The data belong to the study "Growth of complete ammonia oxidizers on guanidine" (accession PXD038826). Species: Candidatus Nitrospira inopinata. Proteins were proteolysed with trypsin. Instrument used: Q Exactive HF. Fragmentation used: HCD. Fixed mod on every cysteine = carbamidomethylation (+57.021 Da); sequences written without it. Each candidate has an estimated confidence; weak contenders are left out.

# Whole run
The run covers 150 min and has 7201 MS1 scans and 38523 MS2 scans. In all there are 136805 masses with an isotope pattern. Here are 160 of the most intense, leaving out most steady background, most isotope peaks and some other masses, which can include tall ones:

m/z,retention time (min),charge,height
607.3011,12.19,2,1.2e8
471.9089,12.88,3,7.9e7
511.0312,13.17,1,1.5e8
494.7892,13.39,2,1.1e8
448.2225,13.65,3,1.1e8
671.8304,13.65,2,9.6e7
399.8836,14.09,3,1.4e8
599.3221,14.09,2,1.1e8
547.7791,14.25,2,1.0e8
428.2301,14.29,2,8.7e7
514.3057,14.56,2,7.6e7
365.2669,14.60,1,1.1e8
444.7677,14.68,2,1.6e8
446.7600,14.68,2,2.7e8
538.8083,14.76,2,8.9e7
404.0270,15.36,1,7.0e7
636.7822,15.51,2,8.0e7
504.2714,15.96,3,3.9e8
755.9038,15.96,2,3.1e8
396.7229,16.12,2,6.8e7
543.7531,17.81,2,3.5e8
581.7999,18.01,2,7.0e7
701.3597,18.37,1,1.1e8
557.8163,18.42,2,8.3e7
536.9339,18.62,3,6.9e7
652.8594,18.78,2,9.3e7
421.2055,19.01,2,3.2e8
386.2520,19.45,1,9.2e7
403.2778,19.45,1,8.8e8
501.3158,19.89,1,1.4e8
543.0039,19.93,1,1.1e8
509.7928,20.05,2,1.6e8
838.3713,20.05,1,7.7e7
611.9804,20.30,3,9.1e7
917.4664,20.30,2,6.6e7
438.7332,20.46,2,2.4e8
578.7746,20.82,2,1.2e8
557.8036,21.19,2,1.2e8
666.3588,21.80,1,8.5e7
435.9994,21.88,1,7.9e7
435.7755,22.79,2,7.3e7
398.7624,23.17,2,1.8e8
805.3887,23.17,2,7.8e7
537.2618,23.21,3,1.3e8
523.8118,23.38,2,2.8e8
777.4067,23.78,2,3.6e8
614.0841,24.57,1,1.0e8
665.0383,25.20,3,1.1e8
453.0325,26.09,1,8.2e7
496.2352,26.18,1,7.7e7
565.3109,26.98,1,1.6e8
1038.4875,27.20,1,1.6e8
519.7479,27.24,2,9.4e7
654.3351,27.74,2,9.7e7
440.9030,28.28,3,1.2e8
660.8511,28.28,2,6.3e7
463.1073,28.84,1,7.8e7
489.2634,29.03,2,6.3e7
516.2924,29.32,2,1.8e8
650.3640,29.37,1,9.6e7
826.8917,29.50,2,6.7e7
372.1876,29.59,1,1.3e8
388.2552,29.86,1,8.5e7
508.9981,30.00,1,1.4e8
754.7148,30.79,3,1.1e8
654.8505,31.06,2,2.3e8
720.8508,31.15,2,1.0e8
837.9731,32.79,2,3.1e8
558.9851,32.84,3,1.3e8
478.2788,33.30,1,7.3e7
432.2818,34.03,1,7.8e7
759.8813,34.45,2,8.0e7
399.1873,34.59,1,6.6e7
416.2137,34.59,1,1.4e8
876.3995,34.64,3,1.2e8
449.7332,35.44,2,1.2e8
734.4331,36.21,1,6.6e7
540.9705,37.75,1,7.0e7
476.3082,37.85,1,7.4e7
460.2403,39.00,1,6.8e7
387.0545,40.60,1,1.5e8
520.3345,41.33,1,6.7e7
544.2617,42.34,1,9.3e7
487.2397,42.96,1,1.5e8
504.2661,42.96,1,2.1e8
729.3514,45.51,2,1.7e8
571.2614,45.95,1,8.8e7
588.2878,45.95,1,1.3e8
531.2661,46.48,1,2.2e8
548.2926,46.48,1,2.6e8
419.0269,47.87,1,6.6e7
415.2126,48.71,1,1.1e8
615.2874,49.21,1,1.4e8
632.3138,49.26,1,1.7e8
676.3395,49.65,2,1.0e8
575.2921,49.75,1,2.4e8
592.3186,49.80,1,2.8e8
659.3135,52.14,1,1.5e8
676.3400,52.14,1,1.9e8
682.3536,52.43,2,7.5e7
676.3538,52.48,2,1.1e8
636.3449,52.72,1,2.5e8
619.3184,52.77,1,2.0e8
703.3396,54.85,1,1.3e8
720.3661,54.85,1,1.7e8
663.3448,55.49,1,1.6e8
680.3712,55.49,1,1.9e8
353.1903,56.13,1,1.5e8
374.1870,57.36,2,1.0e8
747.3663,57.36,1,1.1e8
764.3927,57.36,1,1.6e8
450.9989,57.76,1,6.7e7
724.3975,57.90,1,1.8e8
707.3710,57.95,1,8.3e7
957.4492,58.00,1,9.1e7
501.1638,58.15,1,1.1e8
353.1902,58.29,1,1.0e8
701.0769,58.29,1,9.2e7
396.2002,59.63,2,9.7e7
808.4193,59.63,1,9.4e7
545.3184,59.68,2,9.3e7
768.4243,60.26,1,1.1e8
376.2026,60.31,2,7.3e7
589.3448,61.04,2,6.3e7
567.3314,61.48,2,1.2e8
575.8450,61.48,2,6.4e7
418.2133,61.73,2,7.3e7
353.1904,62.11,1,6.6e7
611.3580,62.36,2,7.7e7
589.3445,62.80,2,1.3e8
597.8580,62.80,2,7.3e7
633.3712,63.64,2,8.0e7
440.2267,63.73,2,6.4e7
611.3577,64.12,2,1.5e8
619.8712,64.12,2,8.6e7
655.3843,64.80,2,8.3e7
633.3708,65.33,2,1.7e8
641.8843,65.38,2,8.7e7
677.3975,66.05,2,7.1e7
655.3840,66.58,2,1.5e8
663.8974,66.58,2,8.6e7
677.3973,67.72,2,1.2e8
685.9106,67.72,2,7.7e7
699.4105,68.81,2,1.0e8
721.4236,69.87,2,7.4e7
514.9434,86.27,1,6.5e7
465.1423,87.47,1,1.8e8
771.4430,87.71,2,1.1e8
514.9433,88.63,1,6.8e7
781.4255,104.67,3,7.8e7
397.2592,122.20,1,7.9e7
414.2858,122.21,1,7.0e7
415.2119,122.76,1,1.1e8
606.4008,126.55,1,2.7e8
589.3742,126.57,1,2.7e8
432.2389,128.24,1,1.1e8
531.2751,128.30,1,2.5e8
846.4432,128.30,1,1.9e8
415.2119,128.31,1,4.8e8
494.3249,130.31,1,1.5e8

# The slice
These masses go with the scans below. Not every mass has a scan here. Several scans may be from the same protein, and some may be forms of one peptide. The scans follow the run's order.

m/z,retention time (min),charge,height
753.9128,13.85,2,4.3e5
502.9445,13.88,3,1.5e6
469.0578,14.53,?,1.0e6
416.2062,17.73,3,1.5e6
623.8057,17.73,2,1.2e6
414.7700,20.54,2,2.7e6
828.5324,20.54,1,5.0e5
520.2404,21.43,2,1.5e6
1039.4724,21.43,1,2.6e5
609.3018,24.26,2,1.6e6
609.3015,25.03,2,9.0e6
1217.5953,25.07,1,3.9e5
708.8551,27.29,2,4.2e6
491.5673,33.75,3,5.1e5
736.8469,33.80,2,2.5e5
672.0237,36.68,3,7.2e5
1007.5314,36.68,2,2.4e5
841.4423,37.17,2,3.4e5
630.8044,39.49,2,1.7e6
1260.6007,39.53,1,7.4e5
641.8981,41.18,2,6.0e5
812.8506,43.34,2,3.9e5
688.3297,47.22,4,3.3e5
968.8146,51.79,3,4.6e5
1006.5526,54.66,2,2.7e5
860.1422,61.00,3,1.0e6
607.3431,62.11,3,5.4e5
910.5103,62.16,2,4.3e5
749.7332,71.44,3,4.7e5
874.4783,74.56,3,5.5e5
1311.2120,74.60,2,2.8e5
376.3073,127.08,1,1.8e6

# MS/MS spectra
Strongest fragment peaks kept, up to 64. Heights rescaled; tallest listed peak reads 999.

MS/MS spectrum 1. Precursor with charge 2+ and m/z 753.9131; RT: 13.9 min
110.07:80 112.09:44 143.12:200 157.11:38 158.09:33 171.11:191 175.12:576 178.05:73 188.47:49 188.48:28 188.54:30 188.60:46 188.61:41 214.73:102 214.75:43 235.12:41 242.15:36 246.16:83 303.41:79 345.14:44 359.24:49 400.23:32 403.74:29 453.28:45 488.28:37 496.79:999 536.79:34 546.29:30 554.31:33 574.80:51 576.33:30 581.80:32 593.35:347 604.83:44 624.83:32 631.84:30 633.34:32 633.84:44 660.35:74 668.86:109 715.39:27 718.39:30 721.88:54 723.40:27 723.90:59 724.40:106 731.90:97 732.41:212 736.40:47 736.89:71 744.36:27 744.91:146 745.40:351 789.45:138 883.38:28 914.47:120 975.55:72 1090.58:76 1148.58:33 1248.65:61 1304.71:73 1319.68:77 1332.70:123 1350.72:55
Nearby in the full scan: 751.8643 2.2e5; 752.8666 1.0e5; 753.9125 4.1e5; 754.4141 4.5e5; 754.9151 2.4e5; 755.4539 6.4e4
ID: AVAGTDSVGRPHIAR
Probability correct: 99%
Protein: Phosphoesterase (trpH, A0A0S4KRB1, Candidatus Nitrospira)
Explained peaks: y1 (175.12), y2 (246.16), y3 (359.24), y5 (593.35), y7++ (403.74), y8++ (453.28), y9++ (496.79), y10++ (554.31), y11++ (604.83), y12++ (633.34), y13++ (668.86), y14++ (718.39), b2 (171.11), b3 (242.15), b10 (914.47), b12 (1148.58), b12++ (574.80), b14 (1332.70), y1-H2O (157.11), y1-NH3 (158.09), y5-NH3 (576.33), y7-NH3 (789.45), y9-NH3 (975.55), y9-NH3++ (488.28), y10-NH3 (1090.58), y12-NH3 (1248.65), y12-NH3++ (624.83), y13-NH3 (1319.68), y13-NH3++ (660.35), a2 (143.12), a14 (1304.71), precursor-H2O++ (744.91), precursor-NH3++ (745.40), int. PH (235.12), int. AGTD (345.14), int. SVGR (400.23), H immonium (110.07), R-NH3 immonium (112.09), y12++ isotope (633.84)

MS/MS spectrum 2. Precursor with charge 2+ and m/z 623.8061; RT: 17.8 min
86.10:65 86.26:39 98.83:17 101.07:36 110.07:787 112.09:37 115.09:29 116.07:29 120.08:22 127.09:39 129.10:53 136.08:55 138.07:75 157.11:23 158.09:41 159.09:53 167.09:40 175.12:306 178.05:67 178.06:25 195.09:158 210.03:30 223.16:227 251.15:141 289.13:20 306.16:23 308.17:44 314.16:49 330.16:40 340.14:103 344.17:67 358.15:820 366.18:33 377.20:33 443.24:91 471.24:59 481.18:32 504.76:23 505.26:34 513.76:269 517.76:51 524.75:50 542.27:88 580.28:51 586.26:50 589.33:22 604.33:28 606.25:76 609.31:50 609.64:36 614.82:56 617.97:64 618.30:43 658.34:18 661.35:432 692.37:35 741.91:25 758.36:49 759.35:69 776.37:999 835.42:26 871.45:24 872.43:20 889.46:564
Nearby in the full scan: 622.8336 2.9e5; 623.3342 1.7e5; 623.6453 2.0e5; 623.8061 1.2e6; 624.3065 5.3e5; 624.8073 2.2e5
ID: YGHIN[+0.9840]GVQAMR
Probability correct: 99%
Protein: NADH-quinone oxidoreductase (NITINOP_1374, A0A0S4KSQ8, Candidatus Nitrospira)
Explained peaks: y1 (175.12), y2 (306.16), y3 (377.20), y4 (505.26), y5 (604.33), y6 (661.35), y7 (776.37), y8 (889.46), y9++ (513.76), y10++ (542.27), b3 (358.15), b4 (471.24), b5 (586.26), y1-H2O (157.11), y1-NH3 (158.09), y2-NH3 (289.13), y7-NH3 (759.35), y8-NH3 (872.43), b3-H2O (340.14), a3 (330.16), a4 (443.24), int. GH-CO (167.09), int. GH (195.09), int. HI-CO (223.16), int. HI (251.15), int. GHI (308.17), int. HIN[+0.9840] (366.18), L/I immonium (86.10), Q immonium (101.07), H immonium (110.07), R-NH3 immonium (112.09), Y immonium (136.08)

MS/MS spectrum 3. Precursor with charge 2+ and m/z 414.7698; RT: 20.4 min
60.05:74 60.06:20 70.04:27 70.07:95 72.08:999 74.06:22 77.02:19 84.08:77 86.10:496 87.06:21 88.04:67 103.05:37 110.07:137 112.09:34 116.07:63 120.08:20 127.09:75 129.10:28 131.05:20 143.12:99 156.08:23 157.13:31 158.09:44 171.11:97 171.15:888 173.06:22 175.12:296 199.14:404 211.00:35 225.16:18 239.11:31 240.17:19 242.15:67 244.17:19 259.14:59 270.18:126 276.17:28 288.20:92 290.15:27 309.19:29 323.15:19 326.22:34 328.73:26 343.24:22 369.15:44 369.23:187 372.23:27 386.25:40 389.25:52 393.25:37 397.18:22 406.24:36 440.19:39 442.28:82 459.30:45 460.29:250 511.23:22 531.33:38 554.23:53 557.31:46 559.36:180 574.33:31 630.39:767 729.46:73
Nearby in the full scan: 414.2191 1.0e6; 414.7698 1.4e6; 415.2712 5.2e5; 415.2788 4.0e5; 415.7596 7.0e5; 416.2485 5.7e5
ID: VVAVALTR
Probability correct: 99%
Protein: Threonine synthase (thrC, A0A0S4KW21, Candidatus Nitrospira)
Explained peaks: y1 (175.12), y2 (276.17), y3 (389.25), y4 (460.29), y5 (559.36), y6 (630.39), y7 (729.46), b2 (199.14), b3 (270.18), y1-NH3 (158.09), y2-NH3 (259.14), y3-NH3 (372.23), y4-H2O (442.28), a2 (171.15), int. VA-CO (143.12), int. VA (171.11), int. AVA (242.15), V immonium (72.08), T immonium (74.06), L/I immonium (86.10), R-NH3 immonium (112.09)

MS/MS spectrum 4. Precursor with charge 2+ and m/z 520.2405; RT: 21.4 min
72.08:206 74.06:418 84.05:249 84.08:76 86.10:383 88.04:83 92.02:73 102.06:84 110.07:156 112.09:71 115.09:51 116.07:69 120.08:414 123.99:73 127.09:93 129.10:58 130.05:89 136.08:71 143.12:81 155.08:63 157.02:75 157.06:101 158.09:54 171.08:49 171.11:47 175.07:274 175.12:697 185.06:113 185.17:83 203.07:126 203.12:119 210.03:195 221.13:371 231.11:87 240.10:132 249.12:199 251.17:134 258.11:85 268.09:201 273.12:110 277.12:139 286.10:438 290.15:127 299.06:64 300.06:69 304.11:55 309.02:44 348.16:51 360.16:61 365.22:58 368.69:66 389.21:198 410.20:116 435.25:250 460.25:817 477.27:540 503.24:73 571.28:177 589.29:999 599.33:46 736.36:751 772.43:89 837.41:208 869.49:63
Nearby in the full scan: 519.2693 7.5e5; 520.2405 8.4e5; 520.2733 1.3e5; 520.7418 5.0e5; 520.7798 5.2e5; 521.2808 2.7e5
ID: DSTFEAVDR
Probability correct: 99%
Protein: Molybdenum cofactor biosynthesis protein B (moaB, A0A0S4KTV1, Candidatus Nitrospira)
Explained peaks: y1 (175.12), y2 (290.15), y3 (389.21), y4 (460.25), y5 (589.29), y6 (736.36), y6++ (368.69), y7 (837.41), b2 (203.07), b3 (304.11), y1-NH3 (158.09), y2-NH3 (273.12), y5-H2O (571.28), y7-H2O++ (410.20), b2-H2O (185.06), b3-H2O (286.10), a1 (88.04), a2 (175.07), int. AV-CO (143.12), int. AV (171.11), int. TF-CO (221.13), int. TF-H2O (231.11), int. TF (249.12), int. FE (277.12), int. FEA (348.16), V immonium (72.08), T immonium (74.06), E-H2O immonium (84.05), E immonium (102.06), R-NH3 immonium (112.09), F immonium (120.08)

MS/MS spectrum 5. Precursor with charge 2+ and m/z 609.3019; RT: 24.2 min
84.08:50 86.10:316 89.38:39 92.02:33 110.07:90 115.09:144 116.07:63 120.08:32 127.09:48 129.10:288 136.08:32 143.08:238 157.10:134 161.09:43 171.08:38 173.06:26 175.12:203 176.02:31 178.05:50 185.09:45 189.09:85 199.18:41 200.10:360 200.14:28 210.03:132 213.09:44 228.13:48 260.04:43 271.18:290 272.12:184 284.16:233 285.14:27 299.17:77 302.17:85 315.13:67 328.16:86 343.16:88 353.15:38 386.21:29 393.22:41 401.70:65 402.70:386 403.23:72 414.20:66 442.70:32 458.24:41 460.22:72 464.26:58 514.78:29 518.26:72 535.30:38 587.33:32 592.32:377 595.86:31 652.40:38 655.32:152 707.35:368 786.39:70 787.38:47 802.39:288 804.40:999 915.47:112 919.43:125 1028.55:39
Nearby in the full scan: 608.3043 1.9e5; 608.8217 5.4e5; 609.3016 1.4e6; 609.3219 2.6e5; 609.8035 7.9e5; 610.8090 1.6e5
ID: AAGVDPDGAAAFR
Probability correct: 99%
Protein: Uncharacterized protein (NITINOP_1704, A0A0S4KQN8, Candidatus Nitrospira)
Explained peaks: y1 (175.12), y3 (393.22), y4 (464.26), y5 (535.30), y6 (592.32), y7 (707.35), y8 (804.40), y8++ (402.70), y9 (919.43), y9++ (460.22), b2 (143.08), b3 (200.10), b4 (299.17), b5 (414.20), y8-H2O (786.39), y8-NH3 (787.38), a2 (115.09), a4 (271.18), a5 (386.21), int. GV-CO (129.10), int. GV (157.10), int. DG (173.06), int. DP-CO (185.09), int. DP (213.09), int. AGV (228.13), int. GVD (272.12), int. DGAA (315.13), int. AGVD (343.16), F immonium (120.08)

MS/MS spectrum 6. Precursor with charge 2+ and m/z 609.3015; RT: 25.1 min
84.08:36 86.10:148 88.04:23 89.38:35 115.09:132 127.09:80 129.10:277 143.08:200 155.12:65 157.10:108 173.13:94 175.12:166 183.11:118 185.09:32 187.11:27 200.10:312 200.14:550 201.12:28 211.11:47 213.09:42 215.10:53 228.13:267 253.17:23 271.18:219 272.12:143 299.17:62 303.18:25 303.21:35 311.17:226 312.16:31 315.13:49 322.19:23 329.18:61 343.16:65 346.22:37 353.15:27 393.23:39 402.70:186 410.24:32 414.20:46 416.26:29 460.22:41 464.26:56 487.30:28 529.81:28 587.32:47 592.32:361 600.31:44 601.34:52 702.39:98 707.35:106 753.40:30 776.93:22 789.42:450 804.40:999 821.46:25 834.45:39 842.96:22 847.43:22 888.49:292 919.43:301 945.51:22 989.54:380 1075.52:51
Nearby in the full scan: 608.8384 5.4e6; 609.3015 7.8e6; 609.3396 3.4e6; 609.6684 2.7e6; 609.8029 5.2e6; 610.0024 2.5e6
Same precursor as scan 5. The peaks in common include that scan's y3, y4, y6, y7, y8, y8++, y9 and y9++.
ID: AAGVDPDGAAAFR
Probability correct: 99%
Protein: Uncharacterized protein (NITINOP_1704, A0A0S4KQN8, Candidatus Nitrospira)
Explained peaks: y1 (175.12), y2 (322.19), y3 (393.23), y4 (464.26), y6 (592.32), y7 (707.35), y8 (804.40), y8++ (402.70), y9 (919.43), y9++ (460.22), y11 (1075.52), b2 (143.08), b3 (200.10), b4 (299.17), b5 (414.20), a2 (115.09), a4 (271.18), int. GVD (272.12), int. VDP (312.16), int. DGAA (315.13), int. AGVD (343.16), D immonium (88.04)
Another precursor seems to contribute: NLTVSTNALQR [z=2] - b2 (228.13), y2 (303.18), b3 (329.18), y3 (416.26), y4 (487.30), y5 (601.34), y6 (702.39), y7 (789.42), y8 (888.49), y9 (989.54)

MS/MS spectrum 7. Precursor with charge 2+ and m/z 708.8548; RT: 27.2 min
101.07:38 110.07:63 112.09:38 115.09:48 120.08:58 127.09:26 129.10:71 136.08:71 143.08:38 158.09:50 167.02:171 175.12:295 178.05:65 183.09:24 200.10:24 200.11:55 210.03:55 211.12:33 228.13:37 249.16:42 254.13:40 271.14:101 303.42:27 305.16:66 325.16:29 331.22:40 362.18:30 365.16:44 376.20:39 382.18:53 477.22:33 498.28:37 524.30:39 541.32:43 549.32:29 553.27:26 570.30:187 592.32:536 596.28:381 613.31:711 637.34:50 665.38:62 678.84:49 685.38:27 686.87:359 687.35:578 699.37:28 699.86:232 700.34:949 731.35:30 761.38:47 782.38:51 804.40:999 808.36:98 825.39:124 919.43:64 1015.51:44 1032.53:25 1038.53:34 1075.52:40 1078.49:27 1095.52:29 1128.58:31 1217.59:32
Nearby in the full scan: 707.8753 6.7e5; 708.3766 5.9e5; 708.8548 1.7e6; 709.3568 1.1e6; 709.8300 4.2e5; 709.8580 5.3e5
Compared with scan 5, the neutral mass is about 199.11 Da heavier. Recurring here: that scan's y1, y6, y8 and y9. Moved by the same mass: that scan's b4 to 498.28 (b5 here), b5 to 613.31 (b6 here).
ID: [+43.0058]-RAAGVDPDGAAAFR
Probability correct: 90%
Protein: Uncharacterized protein (NITINOP_1704, A0A0S4KQN8, Candidatus Nitrospira)
Explained peaks: y1 (175.12), y6 (592.32), y8 (804.40), y9 (919.43), y11 (1075.52), y13 (1217.59), b1 (200.11), b5 (498.28), b6 (613.31), b8 (825.39), b10++ (477.22), b12 (1095.52), y1-NH3 (158.09), y2-NH3 (305.16), y3-NH3 (376.20), b2-NH3 (254.13), b3-NH3 (325.16), b4-NH3 (382.18), b6-NH3 (596.28), b8-NH3 (808.36), b12-NH3 (1078.49), precursor-NH3++ (700.34), int. AA-CO (115.09), int. AA (143.08), int. AAG (200.10), int. AGV (228.13), int. GAAA (271.14), R-NH3 immonium (112.09), F immonium (120.08)

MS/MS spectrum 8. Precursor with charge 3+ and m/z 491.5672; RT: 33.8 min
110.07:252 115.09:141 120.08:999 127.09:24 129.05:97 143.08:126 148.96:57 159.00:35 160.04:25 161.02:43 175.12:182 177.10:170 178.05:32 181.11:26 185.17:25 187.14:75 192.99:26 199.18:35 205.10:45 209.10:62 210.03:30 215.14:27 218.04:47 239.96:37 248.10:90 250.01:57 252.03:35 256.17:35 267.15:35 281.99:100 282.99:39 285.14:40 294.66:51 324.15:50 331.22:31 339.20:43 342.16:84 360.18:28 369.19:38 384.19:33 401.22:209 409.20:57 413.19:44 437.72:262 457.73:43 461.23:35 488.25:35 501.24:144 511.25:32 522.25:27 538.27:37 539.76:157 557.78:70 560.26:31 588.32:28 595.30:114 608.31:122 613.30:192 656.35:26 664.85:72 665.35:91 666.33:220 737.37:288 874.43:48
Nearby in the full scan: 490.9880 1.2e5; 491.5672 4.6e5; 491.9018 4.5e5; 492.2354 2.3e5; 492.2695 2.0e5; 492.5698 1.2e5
ID: [+43.0058]-GFFGFHAAGHPER
Probability correct: 85%
Other candidates: anything else, probability 15%
Protein: NADH-quinone oxidoreductase (NITINOP_1374, A0A0S4KSQ8, Candidatus Nitrospira)
Explained peaks: y1 (175.12), y3 (401.22), y4 (538.27), y5 (595.30), y6 (666.33), y7 (737.37), y7++ (369.19), y8 (874.43), y8++ (437.72), y9++ (511.25), y10++ (539.76), y10+++ (360.18), y11++ (613.30), y11+++ (409.20), b2 (248.10), y3-NH3 (384.19), int. AA-CO (115.09), int. AA (143.08), int. FG-CO (177.10), int. HA-CO (181.11), int. FG (205.10), int. HA (209.10), int. FH (285.14), int. GFH (342.16), int. GFHA (413.19), H immonium (110.07), F immonium (120.08)

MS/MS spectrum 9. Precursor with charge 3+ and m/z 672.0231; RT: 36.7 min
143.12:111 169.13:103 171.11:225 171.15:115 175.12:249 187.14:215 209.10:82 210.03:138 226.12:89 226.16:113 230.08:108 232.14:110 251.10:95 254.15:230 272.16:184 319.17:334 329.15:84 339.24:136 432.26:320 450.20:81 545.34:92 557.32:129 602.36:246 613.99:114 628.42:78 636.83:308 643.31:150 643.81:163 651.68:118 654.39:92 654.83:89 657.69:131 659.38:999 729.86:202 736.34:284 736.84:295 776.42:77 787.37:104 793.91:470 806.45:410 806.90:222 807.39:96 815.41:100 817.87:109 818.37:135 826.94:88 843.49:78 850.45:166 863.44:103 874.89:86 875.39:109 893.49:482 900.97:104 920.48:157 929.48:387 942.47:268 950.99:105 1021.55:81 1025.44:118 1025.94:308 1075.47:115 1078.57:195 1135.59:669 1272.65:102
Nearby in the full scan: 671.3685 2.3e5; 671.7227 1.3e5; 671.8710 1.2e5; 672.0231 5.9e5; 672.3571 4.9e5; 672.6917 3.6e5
ID: IGTIK[+43.0058]DAHGGQSFGGLISGR
Probability correct: 90%
Protein: NADH-quinone oxidoreductase (NITINOP_1374, A0A0S4KSQ8, Candidatus Nitrospira)
Explained peaks: y1 (175.12), y2 (232.14), y3 (319.17), y4 (432.26), y5 (545.34), y6 (602.36), y7 (659.38), y8 (806.45), y9 (893.49), y10 (1021.55), y11 (1078.57), y12 (1135.59), y13 (1272.65), y13++ (636.83), y15++ (729.86), y16++ (815.41), y19++ (950.99), b2 (171.11), b3 (272.16), b19++ (920.48), y16-NH3++ (806.90), y17-NH3++ (863.44), y19-NH3++ (942.47), b3-H2O (254.15), a2 (143.12), int. AH (209.10)

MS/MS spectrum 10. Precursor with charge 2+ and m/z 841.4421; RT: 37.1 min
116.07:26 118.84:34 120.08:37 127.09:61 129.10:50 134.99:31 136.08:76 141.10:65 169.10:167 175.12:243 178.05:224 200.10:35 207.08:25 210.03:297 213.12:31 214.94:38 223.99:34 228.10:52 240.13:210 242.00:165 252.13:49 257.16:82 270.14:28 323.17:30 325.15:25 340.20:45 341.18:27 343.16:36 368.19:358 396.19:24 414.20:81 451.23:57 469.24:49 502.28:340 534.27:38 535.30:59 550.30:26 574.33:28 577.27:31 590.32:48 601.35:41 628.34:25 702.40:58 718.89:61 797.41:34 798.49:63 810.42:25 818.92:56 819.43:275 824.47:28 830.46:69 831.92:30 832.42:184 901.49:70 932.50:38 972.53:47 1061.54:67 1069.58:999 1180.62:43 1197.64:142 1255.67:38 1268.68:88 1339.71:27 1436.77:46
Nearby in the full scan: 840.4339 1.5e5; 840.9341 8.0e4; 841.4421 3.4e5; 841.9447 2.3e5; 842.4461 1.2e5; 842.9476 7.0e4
ID: [+43.0058]-TTPAAQPAAQTVPMVR
Probability correct: 85%
Other candidates: anything else, probability 15%
Protein: NADH-quinone oxidoreductase (NITINOP_1374, A0A0S4KSQ8, Candidatus Nitrospira)
Explained peaks: y1 (175.12), y4 (502.28), y5 (601.35), y6 (702.40), y7 (830.46), y8 (901.49), y9 (972.53), y10 (1069.58), y10++ (535.30), y11 (1197.64), y12 (1268.68), y13 (1339.71), y14 (1436.77), y14++ (718.89), b3 (343.16), b4 (414.20), y2-NH3 (257.16), y11-H2O++ (590.32), b2-H2O (228.10), b3-H2O (325.15), b4-H2O (396.19), int. PA-CO (141.10), int. PA (169.10), int. AQ (200.10), int. PAA (240.13), int. TPA-H2O (252.13), int. TPA (270.14), int. TPAA (341.18), int. PAAQ (368.19), int. PAAQT (469.24)

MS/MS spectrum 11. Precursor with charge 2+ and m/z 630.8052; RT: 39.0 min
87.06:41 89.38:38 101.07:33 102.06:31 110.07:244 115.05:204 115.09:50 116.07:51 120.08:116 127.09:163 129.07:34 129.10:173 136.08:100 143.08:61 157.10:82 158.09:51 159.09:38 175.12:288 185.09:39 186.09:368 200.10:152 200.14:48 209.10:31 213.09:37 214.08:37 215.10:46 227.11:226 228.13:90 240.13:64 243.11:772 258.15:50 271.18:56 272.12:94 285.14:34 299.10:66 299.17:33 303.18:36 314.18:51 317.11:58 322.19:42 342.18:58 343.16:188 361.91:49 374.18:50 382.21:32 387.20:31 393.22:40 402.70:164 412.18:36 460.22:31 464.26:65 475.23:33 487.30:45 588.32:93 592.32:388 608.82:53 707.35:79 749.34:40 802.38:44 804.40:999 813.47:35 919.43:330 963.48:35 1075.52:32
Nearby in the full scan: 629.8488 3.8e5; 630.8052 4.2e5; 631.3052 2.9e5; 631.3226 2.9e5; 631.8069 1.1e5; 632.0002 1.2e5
Against scan 5, this peptide measures about 43.01 Da heavier. Recurring here: scan 5's y3, y4, y6, y7, y8, y8++, y9 and y9++. Moved by the same mass: scan 5's b2 to 186.09, b3 to 243.11, b4 to 342.18.
ID: [+43.0058]-AAGVDPDGAAAFR
Probability correct: 90%
Protein: Uncharacterized protein (NITINOP_1704, A0A0S4KQN8, Candidatus Nitrospira)
Explained peaks: y1 (175.12), y2 (322.19), y3 (393.22), y4 (464.26), y6 (592.32), y7 (707.35), y8 (804.40), y8++ (402.70), y9 (919.43), y9++ (460.22), y11 (1075.52), b1 (115.05), b2 (186.09), b3 (243.11), b4 (342.18), a1 (87.06), a2 (158.09), a4 (314.18), int. AG-CO (101.07), int. AA-CO (115.09), int. AG (129.07), int. GV-CO (129.10), int. AA (143.08), int. GV (157.10), int. DP-CO (185.09), int. GAA (200.10), int. DP (213.09), int. VD (215.10), int. AGV (228.13), int. GVD (272.12), int. AGVD (343.16), int. PDGAA (412.18), F immonium (120.08)

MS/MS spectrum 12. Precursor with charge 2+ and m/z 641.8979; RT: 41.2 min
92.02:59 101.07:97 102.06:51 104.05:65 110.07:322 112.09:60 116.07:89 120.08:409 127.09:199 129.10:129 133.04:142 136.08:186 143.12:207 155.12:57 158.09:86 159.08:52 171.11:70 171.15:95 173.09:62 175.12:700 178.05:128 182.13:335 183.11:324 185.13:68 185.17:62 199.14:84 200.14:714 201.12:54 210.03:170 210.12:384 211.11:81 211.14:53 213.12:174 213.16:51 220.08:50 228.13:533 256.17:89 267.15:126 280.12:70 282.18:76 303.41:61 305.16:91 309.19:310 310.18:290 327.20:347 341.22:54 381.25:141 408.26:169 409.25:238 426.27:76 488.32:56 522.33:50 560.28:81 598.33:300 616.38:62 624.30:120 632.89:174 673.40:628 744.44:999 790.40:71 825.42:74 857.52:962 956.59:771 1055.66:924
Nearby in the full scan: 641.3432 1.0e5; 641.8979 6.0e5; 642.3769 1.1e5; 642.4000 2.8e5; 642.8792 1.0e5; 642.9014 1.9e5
ID: QVVVLAGQSLLR
Probability correct: 99%
Protein: NADH-quinone oxidoreductase (NITINOP_1374, A0A0S4KSQ8, Candidatus Nitrospira)
Explained peaks: y1 (175.12), y4 (488.32), y5 (616.38), y6 (673.40), y7 (744.44), y8 (857.52), y9 (956.59), y10 (1055.66), b2 (228.13), b3 (327.20), b4 (426.27), y1-NH3 (158.09), b2-H2O (210.12), b2-NH3 (211.11), b3-H2O (309.19), b3-NH3 (310.18), b4-H2O (408.26), b4-NH3 (409.25), b5-NH3 (522.33), a1 (101.07), a2 (200.14), precursor-H2O++ (632.89), int. VV-CO (171.15), int. SL-H2O (183.11), int. LA (185.13), int. VL-CO (185.17), int. VV (199.14), int. SL (201.12), int. VL (213.16), int. VLAG (341.22), R-NH3 immonium (112.09)

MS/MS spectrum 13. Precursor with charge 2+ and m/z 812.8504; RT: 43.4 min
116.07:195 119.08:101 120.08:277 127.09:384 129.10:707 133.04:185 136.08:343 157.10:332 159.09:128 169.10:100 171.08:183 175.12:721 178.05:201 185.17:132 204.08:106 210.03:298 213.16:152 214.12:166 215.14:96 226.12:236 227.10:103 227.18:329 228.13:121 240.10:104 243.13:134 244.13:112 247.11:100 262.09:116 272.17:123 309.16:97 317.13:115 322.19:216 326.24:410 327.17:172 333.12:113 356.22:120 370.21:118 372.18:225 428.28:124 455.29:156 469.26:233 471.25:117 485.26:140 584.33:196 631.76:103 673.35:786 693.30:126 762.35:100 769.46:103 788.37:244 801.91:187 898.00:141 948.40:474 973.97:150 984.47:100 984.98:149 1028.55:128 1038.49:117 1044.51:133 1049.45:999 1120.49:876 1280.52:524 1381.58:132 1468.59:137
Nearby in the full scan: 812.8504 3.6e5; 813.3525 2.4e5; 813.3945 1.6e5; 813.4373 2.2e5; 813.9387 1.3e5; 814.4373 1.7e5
ID: GVSTCATCDGFFFR
Probability correct: 99%
Protein: Thioredoxin reductase (trxB, A0A0S4KTK3, Candidatus Nitrospira)
Explained peaks: y1 (175.12), y2 (322.19), y3 (469.26), y5 (673.35), y6 (788.37), y7 (948.40), y8 (1049.45), y9 (1120.49), y10 (1280.52), y11 (1381.58), y12 (1468.59), b2 (157.10), b3 (244.13), y10-H2O++ (631.76), b3-H2O (226.12), b4-H2O (327.17), a2 (129.10), int. TC (262.09), int. TCA (333.12), F immonium (120.08), C(cam) immonium (133.04)

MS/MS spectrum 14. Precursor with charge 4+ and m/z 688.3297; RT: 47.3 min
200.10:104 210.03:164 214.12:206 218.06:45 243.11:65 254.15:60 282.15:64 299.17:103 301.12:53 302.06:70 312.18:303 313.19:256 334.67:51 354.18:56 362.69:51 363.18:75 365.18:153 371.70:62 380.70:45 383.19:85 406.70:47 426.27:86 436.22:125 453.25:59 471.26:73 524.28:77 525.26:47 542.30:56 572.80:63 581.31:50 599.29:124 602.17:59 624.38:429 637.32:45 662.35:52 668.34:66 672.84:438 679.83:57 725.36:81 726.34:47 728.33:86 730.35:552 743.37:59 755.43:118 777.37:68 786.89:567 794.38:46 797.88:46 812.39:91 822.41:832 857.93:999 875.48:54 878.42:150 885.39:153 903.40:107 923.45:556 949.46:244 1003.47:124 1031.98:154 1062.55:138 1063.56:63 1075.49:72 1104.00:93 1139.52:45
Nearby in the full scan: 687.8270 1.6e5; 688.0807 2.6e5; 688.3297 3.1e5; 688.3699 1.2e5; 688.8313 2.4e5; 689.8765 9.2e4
ID: QAVTAAGSGCMAAIDAERFLEASEHR via the M+2 peak
Probability correct: 99%
Protein: Thioredoxin reductase (trxB, A0A0S4KTK3, Candidatus Nitrospira)
Explained peaks: y2 (312.18), y5 (599.29), y6 (728.33), y9++ (572.80), y10++ (637.32), y11++ (672.84), y12++ (730.35), y13++ (786.89), y14++ (822.41), y15++ (857.93), y16++ (923.45), y17++ (1003.47), y18++ (1031.98), y20++ (1104.00), y21++ (1139.52), b2 (200.10), b3 (299.17), b5 (471.26), b6 (542.30), b9 (743.37), b10 (903.40), b3-NH3 (282.15), b4-NH3 (383.19), b5-H2O (453.25), b6-H2O (524.28), b6-NH3 (525.26), b7-H2O (581.31), b8-H2O (668.34), b9-H2O (725.36), b9-NH3 (726.34), b10-H2O (885.39), int. GC (218.06)

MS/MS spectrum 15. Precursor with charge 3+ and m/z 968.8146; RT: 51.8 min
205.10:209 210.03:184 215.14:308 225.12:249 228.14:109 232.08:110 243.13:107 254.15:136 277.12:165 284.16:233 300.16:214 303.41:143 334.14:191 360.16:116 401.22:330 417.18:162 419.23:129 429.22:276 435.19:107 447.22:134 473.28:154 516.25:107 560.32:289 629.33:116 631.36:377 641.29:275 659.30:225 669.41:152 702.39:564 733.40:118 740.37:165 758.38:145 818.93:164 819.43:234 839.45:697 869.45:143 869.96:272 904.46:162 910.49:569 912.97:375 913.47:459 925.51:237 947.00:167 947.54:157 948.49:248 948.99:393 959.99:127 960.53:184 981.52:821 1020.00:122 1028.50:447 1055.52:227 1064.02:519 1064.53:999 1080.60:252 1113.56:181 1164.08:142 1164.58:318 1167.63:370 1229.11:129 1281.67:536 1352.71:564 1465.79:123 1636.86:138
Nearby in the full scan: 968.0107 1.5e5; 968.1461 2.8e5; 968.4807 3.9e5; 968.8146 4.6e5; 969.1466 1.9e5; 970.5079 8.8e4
ID: ELGFETVACASTGNLANSVAAHAASANLR via the M+2 peak
Probability correct: 99%
Protein: Threonine synthase (thrC, A0A0S4KW21, Candidatus Nitrospira)
Explained peaks: y4 (473.28), y5 (560.32), y6 (631.36), y7 (702.39), y8 (839.45), y9 (910.49), y10 (981.52), y11 (1080.60), y12 (1167.63), y13 (1281.67), y14 (1352.71), y15 (1465.79), y15++ (733.40), y17 (1636.86), y17++ (818.93), y18++ (869.45), y19++ (912.97), y20++ (948.49), y21++ (1028.50), y22++ (1064.02), y23++ (1113.56), y24++ (1164.08), b2 (243.13), b3 (300.16), b4 (447.22), y19-NH3++ (904.46), y21-NH3++ (1020.00), y22-NH3++ (1055.52), b2-H2O (225.12), b4-H2O (429.22), b6-H2O (659.30), b7-H2O (758.38), a2 (215.14), a4 (419.23), int. GF (205.10), int. NL (228.14), int. AC (232.08), int. FE (277.12), int. GFE (334.14), int. GFET (435.19), y17++ isotope (819.43), y18++ isotope (869.96), y19++ isotope (913.47), y20++ isotope (948.99), y22++ isotope (1064.53), y24++ isotope (1164.58)

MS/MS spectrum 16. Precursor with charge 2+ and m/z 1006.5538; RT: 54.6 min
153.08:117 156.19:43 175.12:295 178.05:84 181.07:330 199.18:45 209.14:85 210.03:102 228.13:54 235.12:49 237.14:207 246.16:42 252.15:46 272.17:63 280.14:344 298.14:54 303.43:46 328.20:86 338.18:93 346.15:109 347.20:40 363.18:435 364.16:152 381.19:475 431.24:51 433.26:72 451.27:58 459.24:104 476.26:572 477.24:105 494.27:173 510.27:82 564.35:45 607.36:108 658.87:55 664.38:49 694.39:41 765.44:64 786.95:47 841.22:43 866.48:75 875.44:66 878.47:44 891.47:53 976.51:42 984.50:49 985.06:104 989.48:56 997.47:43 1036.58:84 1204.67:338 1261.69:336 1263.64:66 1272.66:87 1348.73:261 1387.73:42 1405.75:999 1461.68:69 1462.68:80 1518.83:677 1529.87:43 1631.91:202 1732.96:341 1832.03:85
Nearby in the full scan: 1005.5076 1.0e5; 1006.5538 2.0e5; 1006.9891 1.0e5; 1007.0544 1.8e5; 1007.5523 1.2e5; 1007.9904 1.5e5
ID: [+43.0058]-HVTIIGSGPAGLTAAIYTAR
Probability correct: 90%
Protein: Thioredoxin reductase (trxB, A0A0S4KTK3, Candidatus Nitrospira)
Explained peaks: y1 (175.12), y2 (246.16), y3 (347.20), y4 (510.27), y6 (694.39), y8 (866.48), y10 (1036.58), y12 (1204.67), y13 (1261.69), y14 (1348.73), y15 (1405.75), y16 (1518.83), y17 (1631.91), y18 (1732.96), y19 (1832.03), b1 (181.07), b2 (280.14), b3 (381.19), b4 (494.27), b5 (607.36), b6 (664.38), y15-H2O (1387.73), b3-H2O (363.18), b4-H2O (476.26), a1 (153.08), a2 (252.15)

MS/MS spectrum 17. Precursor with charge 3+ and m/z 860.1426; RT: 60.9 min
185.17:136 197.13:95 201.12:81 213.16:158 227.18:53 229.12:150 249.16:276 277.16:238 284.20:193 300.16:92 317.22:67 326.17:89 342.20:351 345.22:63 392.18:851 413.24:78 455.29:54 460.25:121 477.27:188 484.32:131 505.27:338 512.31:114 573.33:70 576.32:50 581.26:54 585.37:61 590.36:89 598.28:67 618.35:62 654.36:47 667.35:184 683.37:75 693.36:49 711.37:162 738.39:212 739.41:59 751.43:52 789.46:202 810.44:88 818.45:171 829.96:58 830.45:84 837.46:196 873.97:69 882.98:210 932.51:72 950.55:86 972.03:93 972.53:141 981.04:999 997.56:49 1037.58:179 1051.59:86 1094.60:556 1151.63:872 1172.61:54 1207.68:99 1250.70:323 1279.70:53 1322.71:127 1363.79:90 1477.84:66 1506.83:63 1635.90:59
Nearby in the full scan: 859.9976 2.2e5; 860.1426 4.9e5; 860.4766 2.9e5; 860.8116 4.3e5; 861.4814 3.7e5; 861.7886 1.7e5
ID: YLDLLPVEGTNLVGPHAGFTPLVR
Probability correct: 99%
Protein: Threonine synthase (thrC, A0A0S4KW21, Candidatus Nitrospira)
Explained peaks: y4 (484.32), y5 (585.37), y7 (789.46), y9 (997.56), y10 (1094.60), y11 (1151.63), y11++ (576.32), y12 (1250.70), y13 (1363.79), y14 (1477.84), y16 (1635.90), y16++ (818.45), y17++ (882.98), y18++ (932.51), y19++ (981.04), y20++ (1037.58), b2 (277.16), b3 (392.18), b4 (505.27), b5 (618.35), y17-H2O++ (873.97), y19-H2O++ (972.03), y19-NH3++ (972.53), a2 (249.16), a4 (477.27), a5 (590.36), int. LV-CO (185.17), int. PV (197.13), int. LD-CO (201.12), int. LV (213.16), int. LL (227.18), int. LD (229.12), int. PVE (326.17), int. LDL (342.20), int. LDLL (455.29), int. PVEGTN (598.28)

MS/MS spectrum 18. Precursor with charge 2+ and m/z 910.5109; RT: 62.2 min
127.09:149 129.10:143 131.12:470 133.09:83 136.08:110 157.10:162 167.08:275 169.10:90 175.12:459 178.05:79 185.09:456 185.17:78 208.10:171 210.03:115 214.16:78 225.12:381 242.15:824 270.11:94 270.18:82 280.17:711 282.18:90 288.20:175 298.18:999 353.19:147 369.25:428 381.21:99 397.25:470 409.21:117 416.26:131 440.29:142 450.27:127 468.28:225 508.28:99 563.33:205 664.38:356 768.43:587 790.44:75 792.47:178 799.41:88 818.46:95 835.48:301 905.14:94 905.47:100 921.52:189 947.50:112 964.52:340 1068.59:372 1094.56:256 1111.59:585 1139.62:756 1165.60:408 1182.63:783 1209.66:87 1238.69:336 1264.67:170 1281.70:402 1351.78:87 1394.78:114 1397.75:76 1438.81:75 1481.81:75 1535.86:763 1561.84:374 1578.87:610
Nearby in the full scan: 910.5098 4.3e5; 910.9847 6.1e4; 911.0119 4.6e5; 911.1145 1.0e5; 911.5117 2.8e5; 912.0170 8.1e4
ID: IQPSLVAFEK[+43.0058]TFQLR
Probability correct: 90%
Protein: Threonine synthase (thrC, A0A0S4KW21, Candidatus Nitrospira)
Explained peaks: y1 (175.12), y2 (288.20), y3 (416.26), y4 (563.33), y5 (664.38), y6 (835.48), y7 (964.52), y8 (1111.59), y9 (1182.63), y10 (1281.70), y11 (1394.78), y12 (1481.81), y13 (1578.87), b2 (242.15), y6-NH3 (818.46), y7-NH3 (947.50), y8-NH3 (1094.56), y9-NH3 (1165.60), y10-NH3 (1264.67), y13-NH3 (1561.84), b2-NH3 (225.12), b4-NH3 (409.21), a2 (214.16), int. PS-CO (157.10), int. PS-H2O (167.08), int. PS (185.09), int. PSL-H2O (280.17), int. PSL (298.18), int. PSLV (397.25), int. PSLVA (468.28)

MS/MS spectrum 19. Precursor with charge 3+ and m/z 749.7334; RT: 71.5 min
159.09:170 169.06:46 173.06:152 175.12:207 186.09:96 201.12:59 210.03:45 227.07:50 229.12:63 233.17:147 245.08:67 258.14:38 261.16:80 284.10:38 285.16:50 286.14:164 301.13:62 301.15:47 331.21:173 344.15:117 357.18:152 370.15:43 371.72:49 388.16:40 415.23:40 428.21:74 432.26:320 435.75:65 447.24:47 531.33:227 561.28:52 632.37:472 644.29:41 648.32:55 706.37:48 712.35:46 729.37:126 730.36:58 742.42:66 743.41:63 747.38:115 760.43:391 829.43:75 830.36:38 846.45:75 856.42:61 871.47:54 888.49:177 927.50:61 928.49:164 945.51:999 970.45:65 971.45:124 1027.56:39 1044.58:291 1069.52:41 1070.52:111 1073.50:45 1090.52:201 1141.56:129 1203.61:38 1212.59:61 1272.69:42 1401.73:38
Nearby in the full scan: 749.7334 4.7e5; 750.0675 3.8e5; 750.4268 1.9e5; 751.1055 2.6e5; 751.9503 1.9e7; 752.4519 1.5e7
ID: FLWNSVVEDIVGQQTVTGVR
Probability correct: 99%
Protein: Thioredoxin reductase (trxB, A0A0S4KTK3, Candidatus Nitrospira)
Explained peaks: y1 (175.12), y3 (331.21), y4 (432.26), y5 (531.33), y6 (632.37), y7 (760.43), y8 (888.49), y9 (945.51), y10 (1044.58), y12 (1272.69), y13 (1401.73), b2 (261.16), b3 (447.24), b4 (561.28), b5 (648.32), b6 (747.38), b7 (846.45), b9 (1090.52), b10 (1203.61), y4-NH3 (415.23), y7-H2O (742.42), y7-NH3 (743.41), y7-H2O++ (371.72), y8-NH3 (871.47), y8-H2O++ (435.75), y9-H2O (927.50), y9-NH3 (928.49), y10-NH3 (1027.56), b6-H2O (729.37), b6-NH3 (730.36), b7-NH3 (829.43), b9-NH3 (1073.50), a2 (233.17), int. GQ (186.09), int. TV (201.12), int. ED-H2O (227.07), int. VE (229.12), int. ED (245.08), int. VTG (258.14), int. VGQ (285.16), int. WN (301.13), int. NSV (301.15), int. VED (344.15), int. WNS-H2O (370.15), int. WNS (388.16), W immonium (159.09)

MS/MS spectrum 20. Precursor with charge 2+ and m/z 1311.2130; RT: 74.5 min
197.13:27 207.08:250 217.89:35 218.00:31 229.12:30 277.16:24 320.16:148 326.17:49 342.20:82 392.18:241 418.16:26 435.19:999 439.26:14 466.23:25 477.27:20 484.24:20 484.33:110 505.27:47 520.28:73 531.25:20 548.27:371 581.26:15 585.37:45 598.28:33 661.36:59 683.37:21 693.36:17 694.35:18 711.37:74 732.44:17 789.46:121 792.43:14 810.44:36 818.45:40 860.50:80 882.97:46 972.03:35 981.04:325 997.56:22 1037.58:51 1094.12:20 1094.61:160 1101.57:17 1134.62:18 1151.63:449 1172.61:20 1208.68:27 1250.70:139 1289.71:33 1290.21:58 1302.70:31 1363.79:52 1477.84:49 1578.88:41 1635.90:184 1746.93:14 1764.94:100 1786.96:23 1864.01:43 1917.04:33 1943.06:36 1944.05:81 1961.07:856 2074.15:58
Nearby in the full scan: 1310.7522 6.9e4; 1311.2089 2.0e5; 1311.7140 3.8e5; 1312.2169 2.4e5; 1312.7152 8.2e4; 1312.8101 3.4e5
Against scan 17, the neutral mass is about 43.01 Da heavier. The peaks in common include scan 17's y12, y13, y14, y16, y16++, y17++, y19++ and y20++. Shifted by that mass: that scan's b2 to 320.16, b3 to 435.19, b4 to 548.27, b5 to 661.36.
ID: [+43.0058]-YLDLLPVEGTNLVGPHAGFTPLVR
Probability correct: 90%
Protein: Threonine synthase (thrC, A0A0S4KW21, Candidatus Nitrospira)
Explained peaks: y4 (484.33), y5 (585.37), y6 (732.44), y7 (789.46), y8 (860.50), y9 (997.56), y10 (1094.61), y11 (1151.63), y12 (1250.70), y13 (1363.79), y14 (1477.84), y15 (1578.88), y16 (1635.90), y16++ (818.45), y17 (1764.94), y17++ (882.97), y18 (1864.01), y19 (1961.07), y19++ (981.04), y20 (2074.15), y20++ (1037.58), y21++ (1094.12), b1 (207.08), b2 (320.16), b3 (435.19), b4 (548.27), b5 (661.36), y11-NH3 (1134.62), y17-H2O (1746.93), y19-H2O (1943.06), y19-NH3 (1944.05), y19-H2O++ (972.03), a4 (520.28), precursor-NH3++ (1302.70), int. PV (197.13), int. LD (229.12), int. PVE (326.17), int. LDL (342.20), int. DLLP (439.26), int. PVEGT (484.24), int. PVEGTN (598.28)

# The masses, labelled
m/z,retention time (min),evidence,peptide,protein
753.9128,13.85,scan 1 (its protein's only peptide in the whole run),AVAGTDSVGRPHIAR,trpH (rests on one peptide)
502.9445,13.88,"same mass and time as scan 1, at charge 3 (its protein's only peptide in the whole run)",AVAGTDSVGRPHIAR,trpH (rests on one peptide)
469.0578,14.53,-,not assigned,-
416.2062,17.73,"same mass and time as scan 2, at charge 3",YGHIN[+0.9840]GVQAMR,NADH-quinone oxidoreductase (A0A0S4KSQ8)
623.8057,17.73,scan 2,YGHIN[+0.9840]GVQAMR,NADH-quinone oxidoreductase (A0A0S4KSQ8)
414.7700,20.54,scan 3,VVAVALTR,thrC
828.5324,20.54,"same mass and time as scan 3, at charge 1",VVAVALTR,thrC
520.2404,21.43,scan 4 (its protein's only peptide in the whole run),DSTFEAVDR,moaB (rests on one peptide)
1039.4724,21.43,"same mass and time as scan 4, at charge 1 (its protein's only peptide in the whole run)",DSTFEAVDR,moaB (rests on one peptide)
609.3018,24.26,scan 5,AAGVDPDGAAAFR,Uncharacterized protein (A0A0S4KQN8)
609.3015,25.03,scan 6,AAGVDPDGAAAFR,Uncharacterized protein (A0A0S4KQN8)
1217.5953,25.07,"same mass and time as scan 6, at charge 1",AAGVDPDGAAAFR,Uncharacterized protein (A0A0S4KQN8)
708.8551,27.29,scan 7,[+43.0058]-RAAGVDPDGAAAFR,Uncharacterized protein (A0A0S4KQN8)
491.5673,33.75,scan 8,[+43.0058]-GFFGFHAAGHPER,NADH-quinone oxidoreductase (A0A0S4KSQ8)
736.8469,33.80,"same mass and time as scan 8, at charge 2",[+43.0058]-GFFGFHAAGHPER,NADH-quinone oxidoreductase (A0A0S4KSQ8)
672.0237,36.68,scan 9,IGTIK[+43.0058]DAHGGQSFGGLISGR,NADH-quinone oxidoreductase (A0A0S4KSQ8)
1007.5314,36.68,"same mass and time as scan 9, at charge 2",IGTIK[+43.0058]DAHGGQSFGGLISGR,NADH-quinone oxidoreductase (A0A0S4KSQ8)
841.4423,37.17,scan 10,[+43.0058]-TTPAAQPAAQTVPMVR,NADH-quinone oxidoreductase (A0A0S4KSQ8)
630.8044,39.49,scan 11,[+43.0058]-AAGVDPDGAAAFR,Uncharacterized protein (A0A0S4KQN8)
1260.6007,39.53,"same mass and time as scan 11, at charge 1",[+43.0058]-AAGVDPDGAAAFR,Uncharacterized protein (A0A0S4KQN8)
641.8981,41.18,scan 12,QVVVLAGQSLLR,NADH-quinone oxidoreductase (A0A0S4KSQ8)
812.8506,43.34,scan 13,GVSTCATCDGFFFR,trxB
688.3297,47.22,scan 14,QAVTAAGSGCMAAIDAERFLEASEHR via the M+2 peak,trxB
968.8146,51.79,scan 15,ELGFETVACASTGNLANSVAAHAASANLR via the M+2 peak,thrC
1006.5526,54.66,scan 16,[+43.0058]-HVTIIGSGPAGLTAAIYTAR,trxB
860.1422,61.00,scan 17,YLDLLPVEGTNLVGPHAGFTPLVR,thrC
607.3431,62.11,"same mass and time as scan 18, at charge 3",IQPSLVAFEK[+43.0058]TFQLR,thrC
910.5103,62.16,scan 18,IQPSLVAFEK[+43.0058]TFQLR,thrC
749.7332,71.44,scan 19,FLWNSVVEDIVGQQTVTGVR,trxB
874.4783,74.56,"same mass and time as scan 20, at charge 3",[+43.0058]-YLDLLPVEGTNLVGPHAGFTPLVR,thrC
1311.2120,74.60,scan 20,[+43.0058]-YLDLLPVEGTNLVGPHAGFTPLVR,thrC
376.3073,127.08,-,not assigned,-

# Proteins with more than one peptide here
- Scans 2, 8, 9, 10 and 12: 5 peptides of NADH-quinone oxidoreductase (NITINOP_1374, A0A0S4KSQ8, Candidatus Nitrospira). These scans cover residues 2-17, 274-286, 314-333, 361-371 and 519-530 of its 896 residues.
- Scans 3, 15, 17, 18 and 20: 4 peptides of Threonine synthase (thrC, A0A0S4KW21, Candidatus Nitrospira). These scans cover residues 59-82, 113-120, 123-151 and 395-409 of its 416 residues.
- Scans 5, 6, 7 and 11: 2 peptides of Uncharacterized protein (NITINOP_1704, A0A0S4KQN8, Candidatus Nitrospira). These scans cover residues 22-35 of its 70 residues.
- Scans 13, 14, 16 and 19: 4 peptides of Thioredoxin reductase (trxB, A0A0S4KTK3, Candidatus Nitrospira). These scans cover residues 3-22, 128-141, 195-214 and 282-307 of its 307 residues.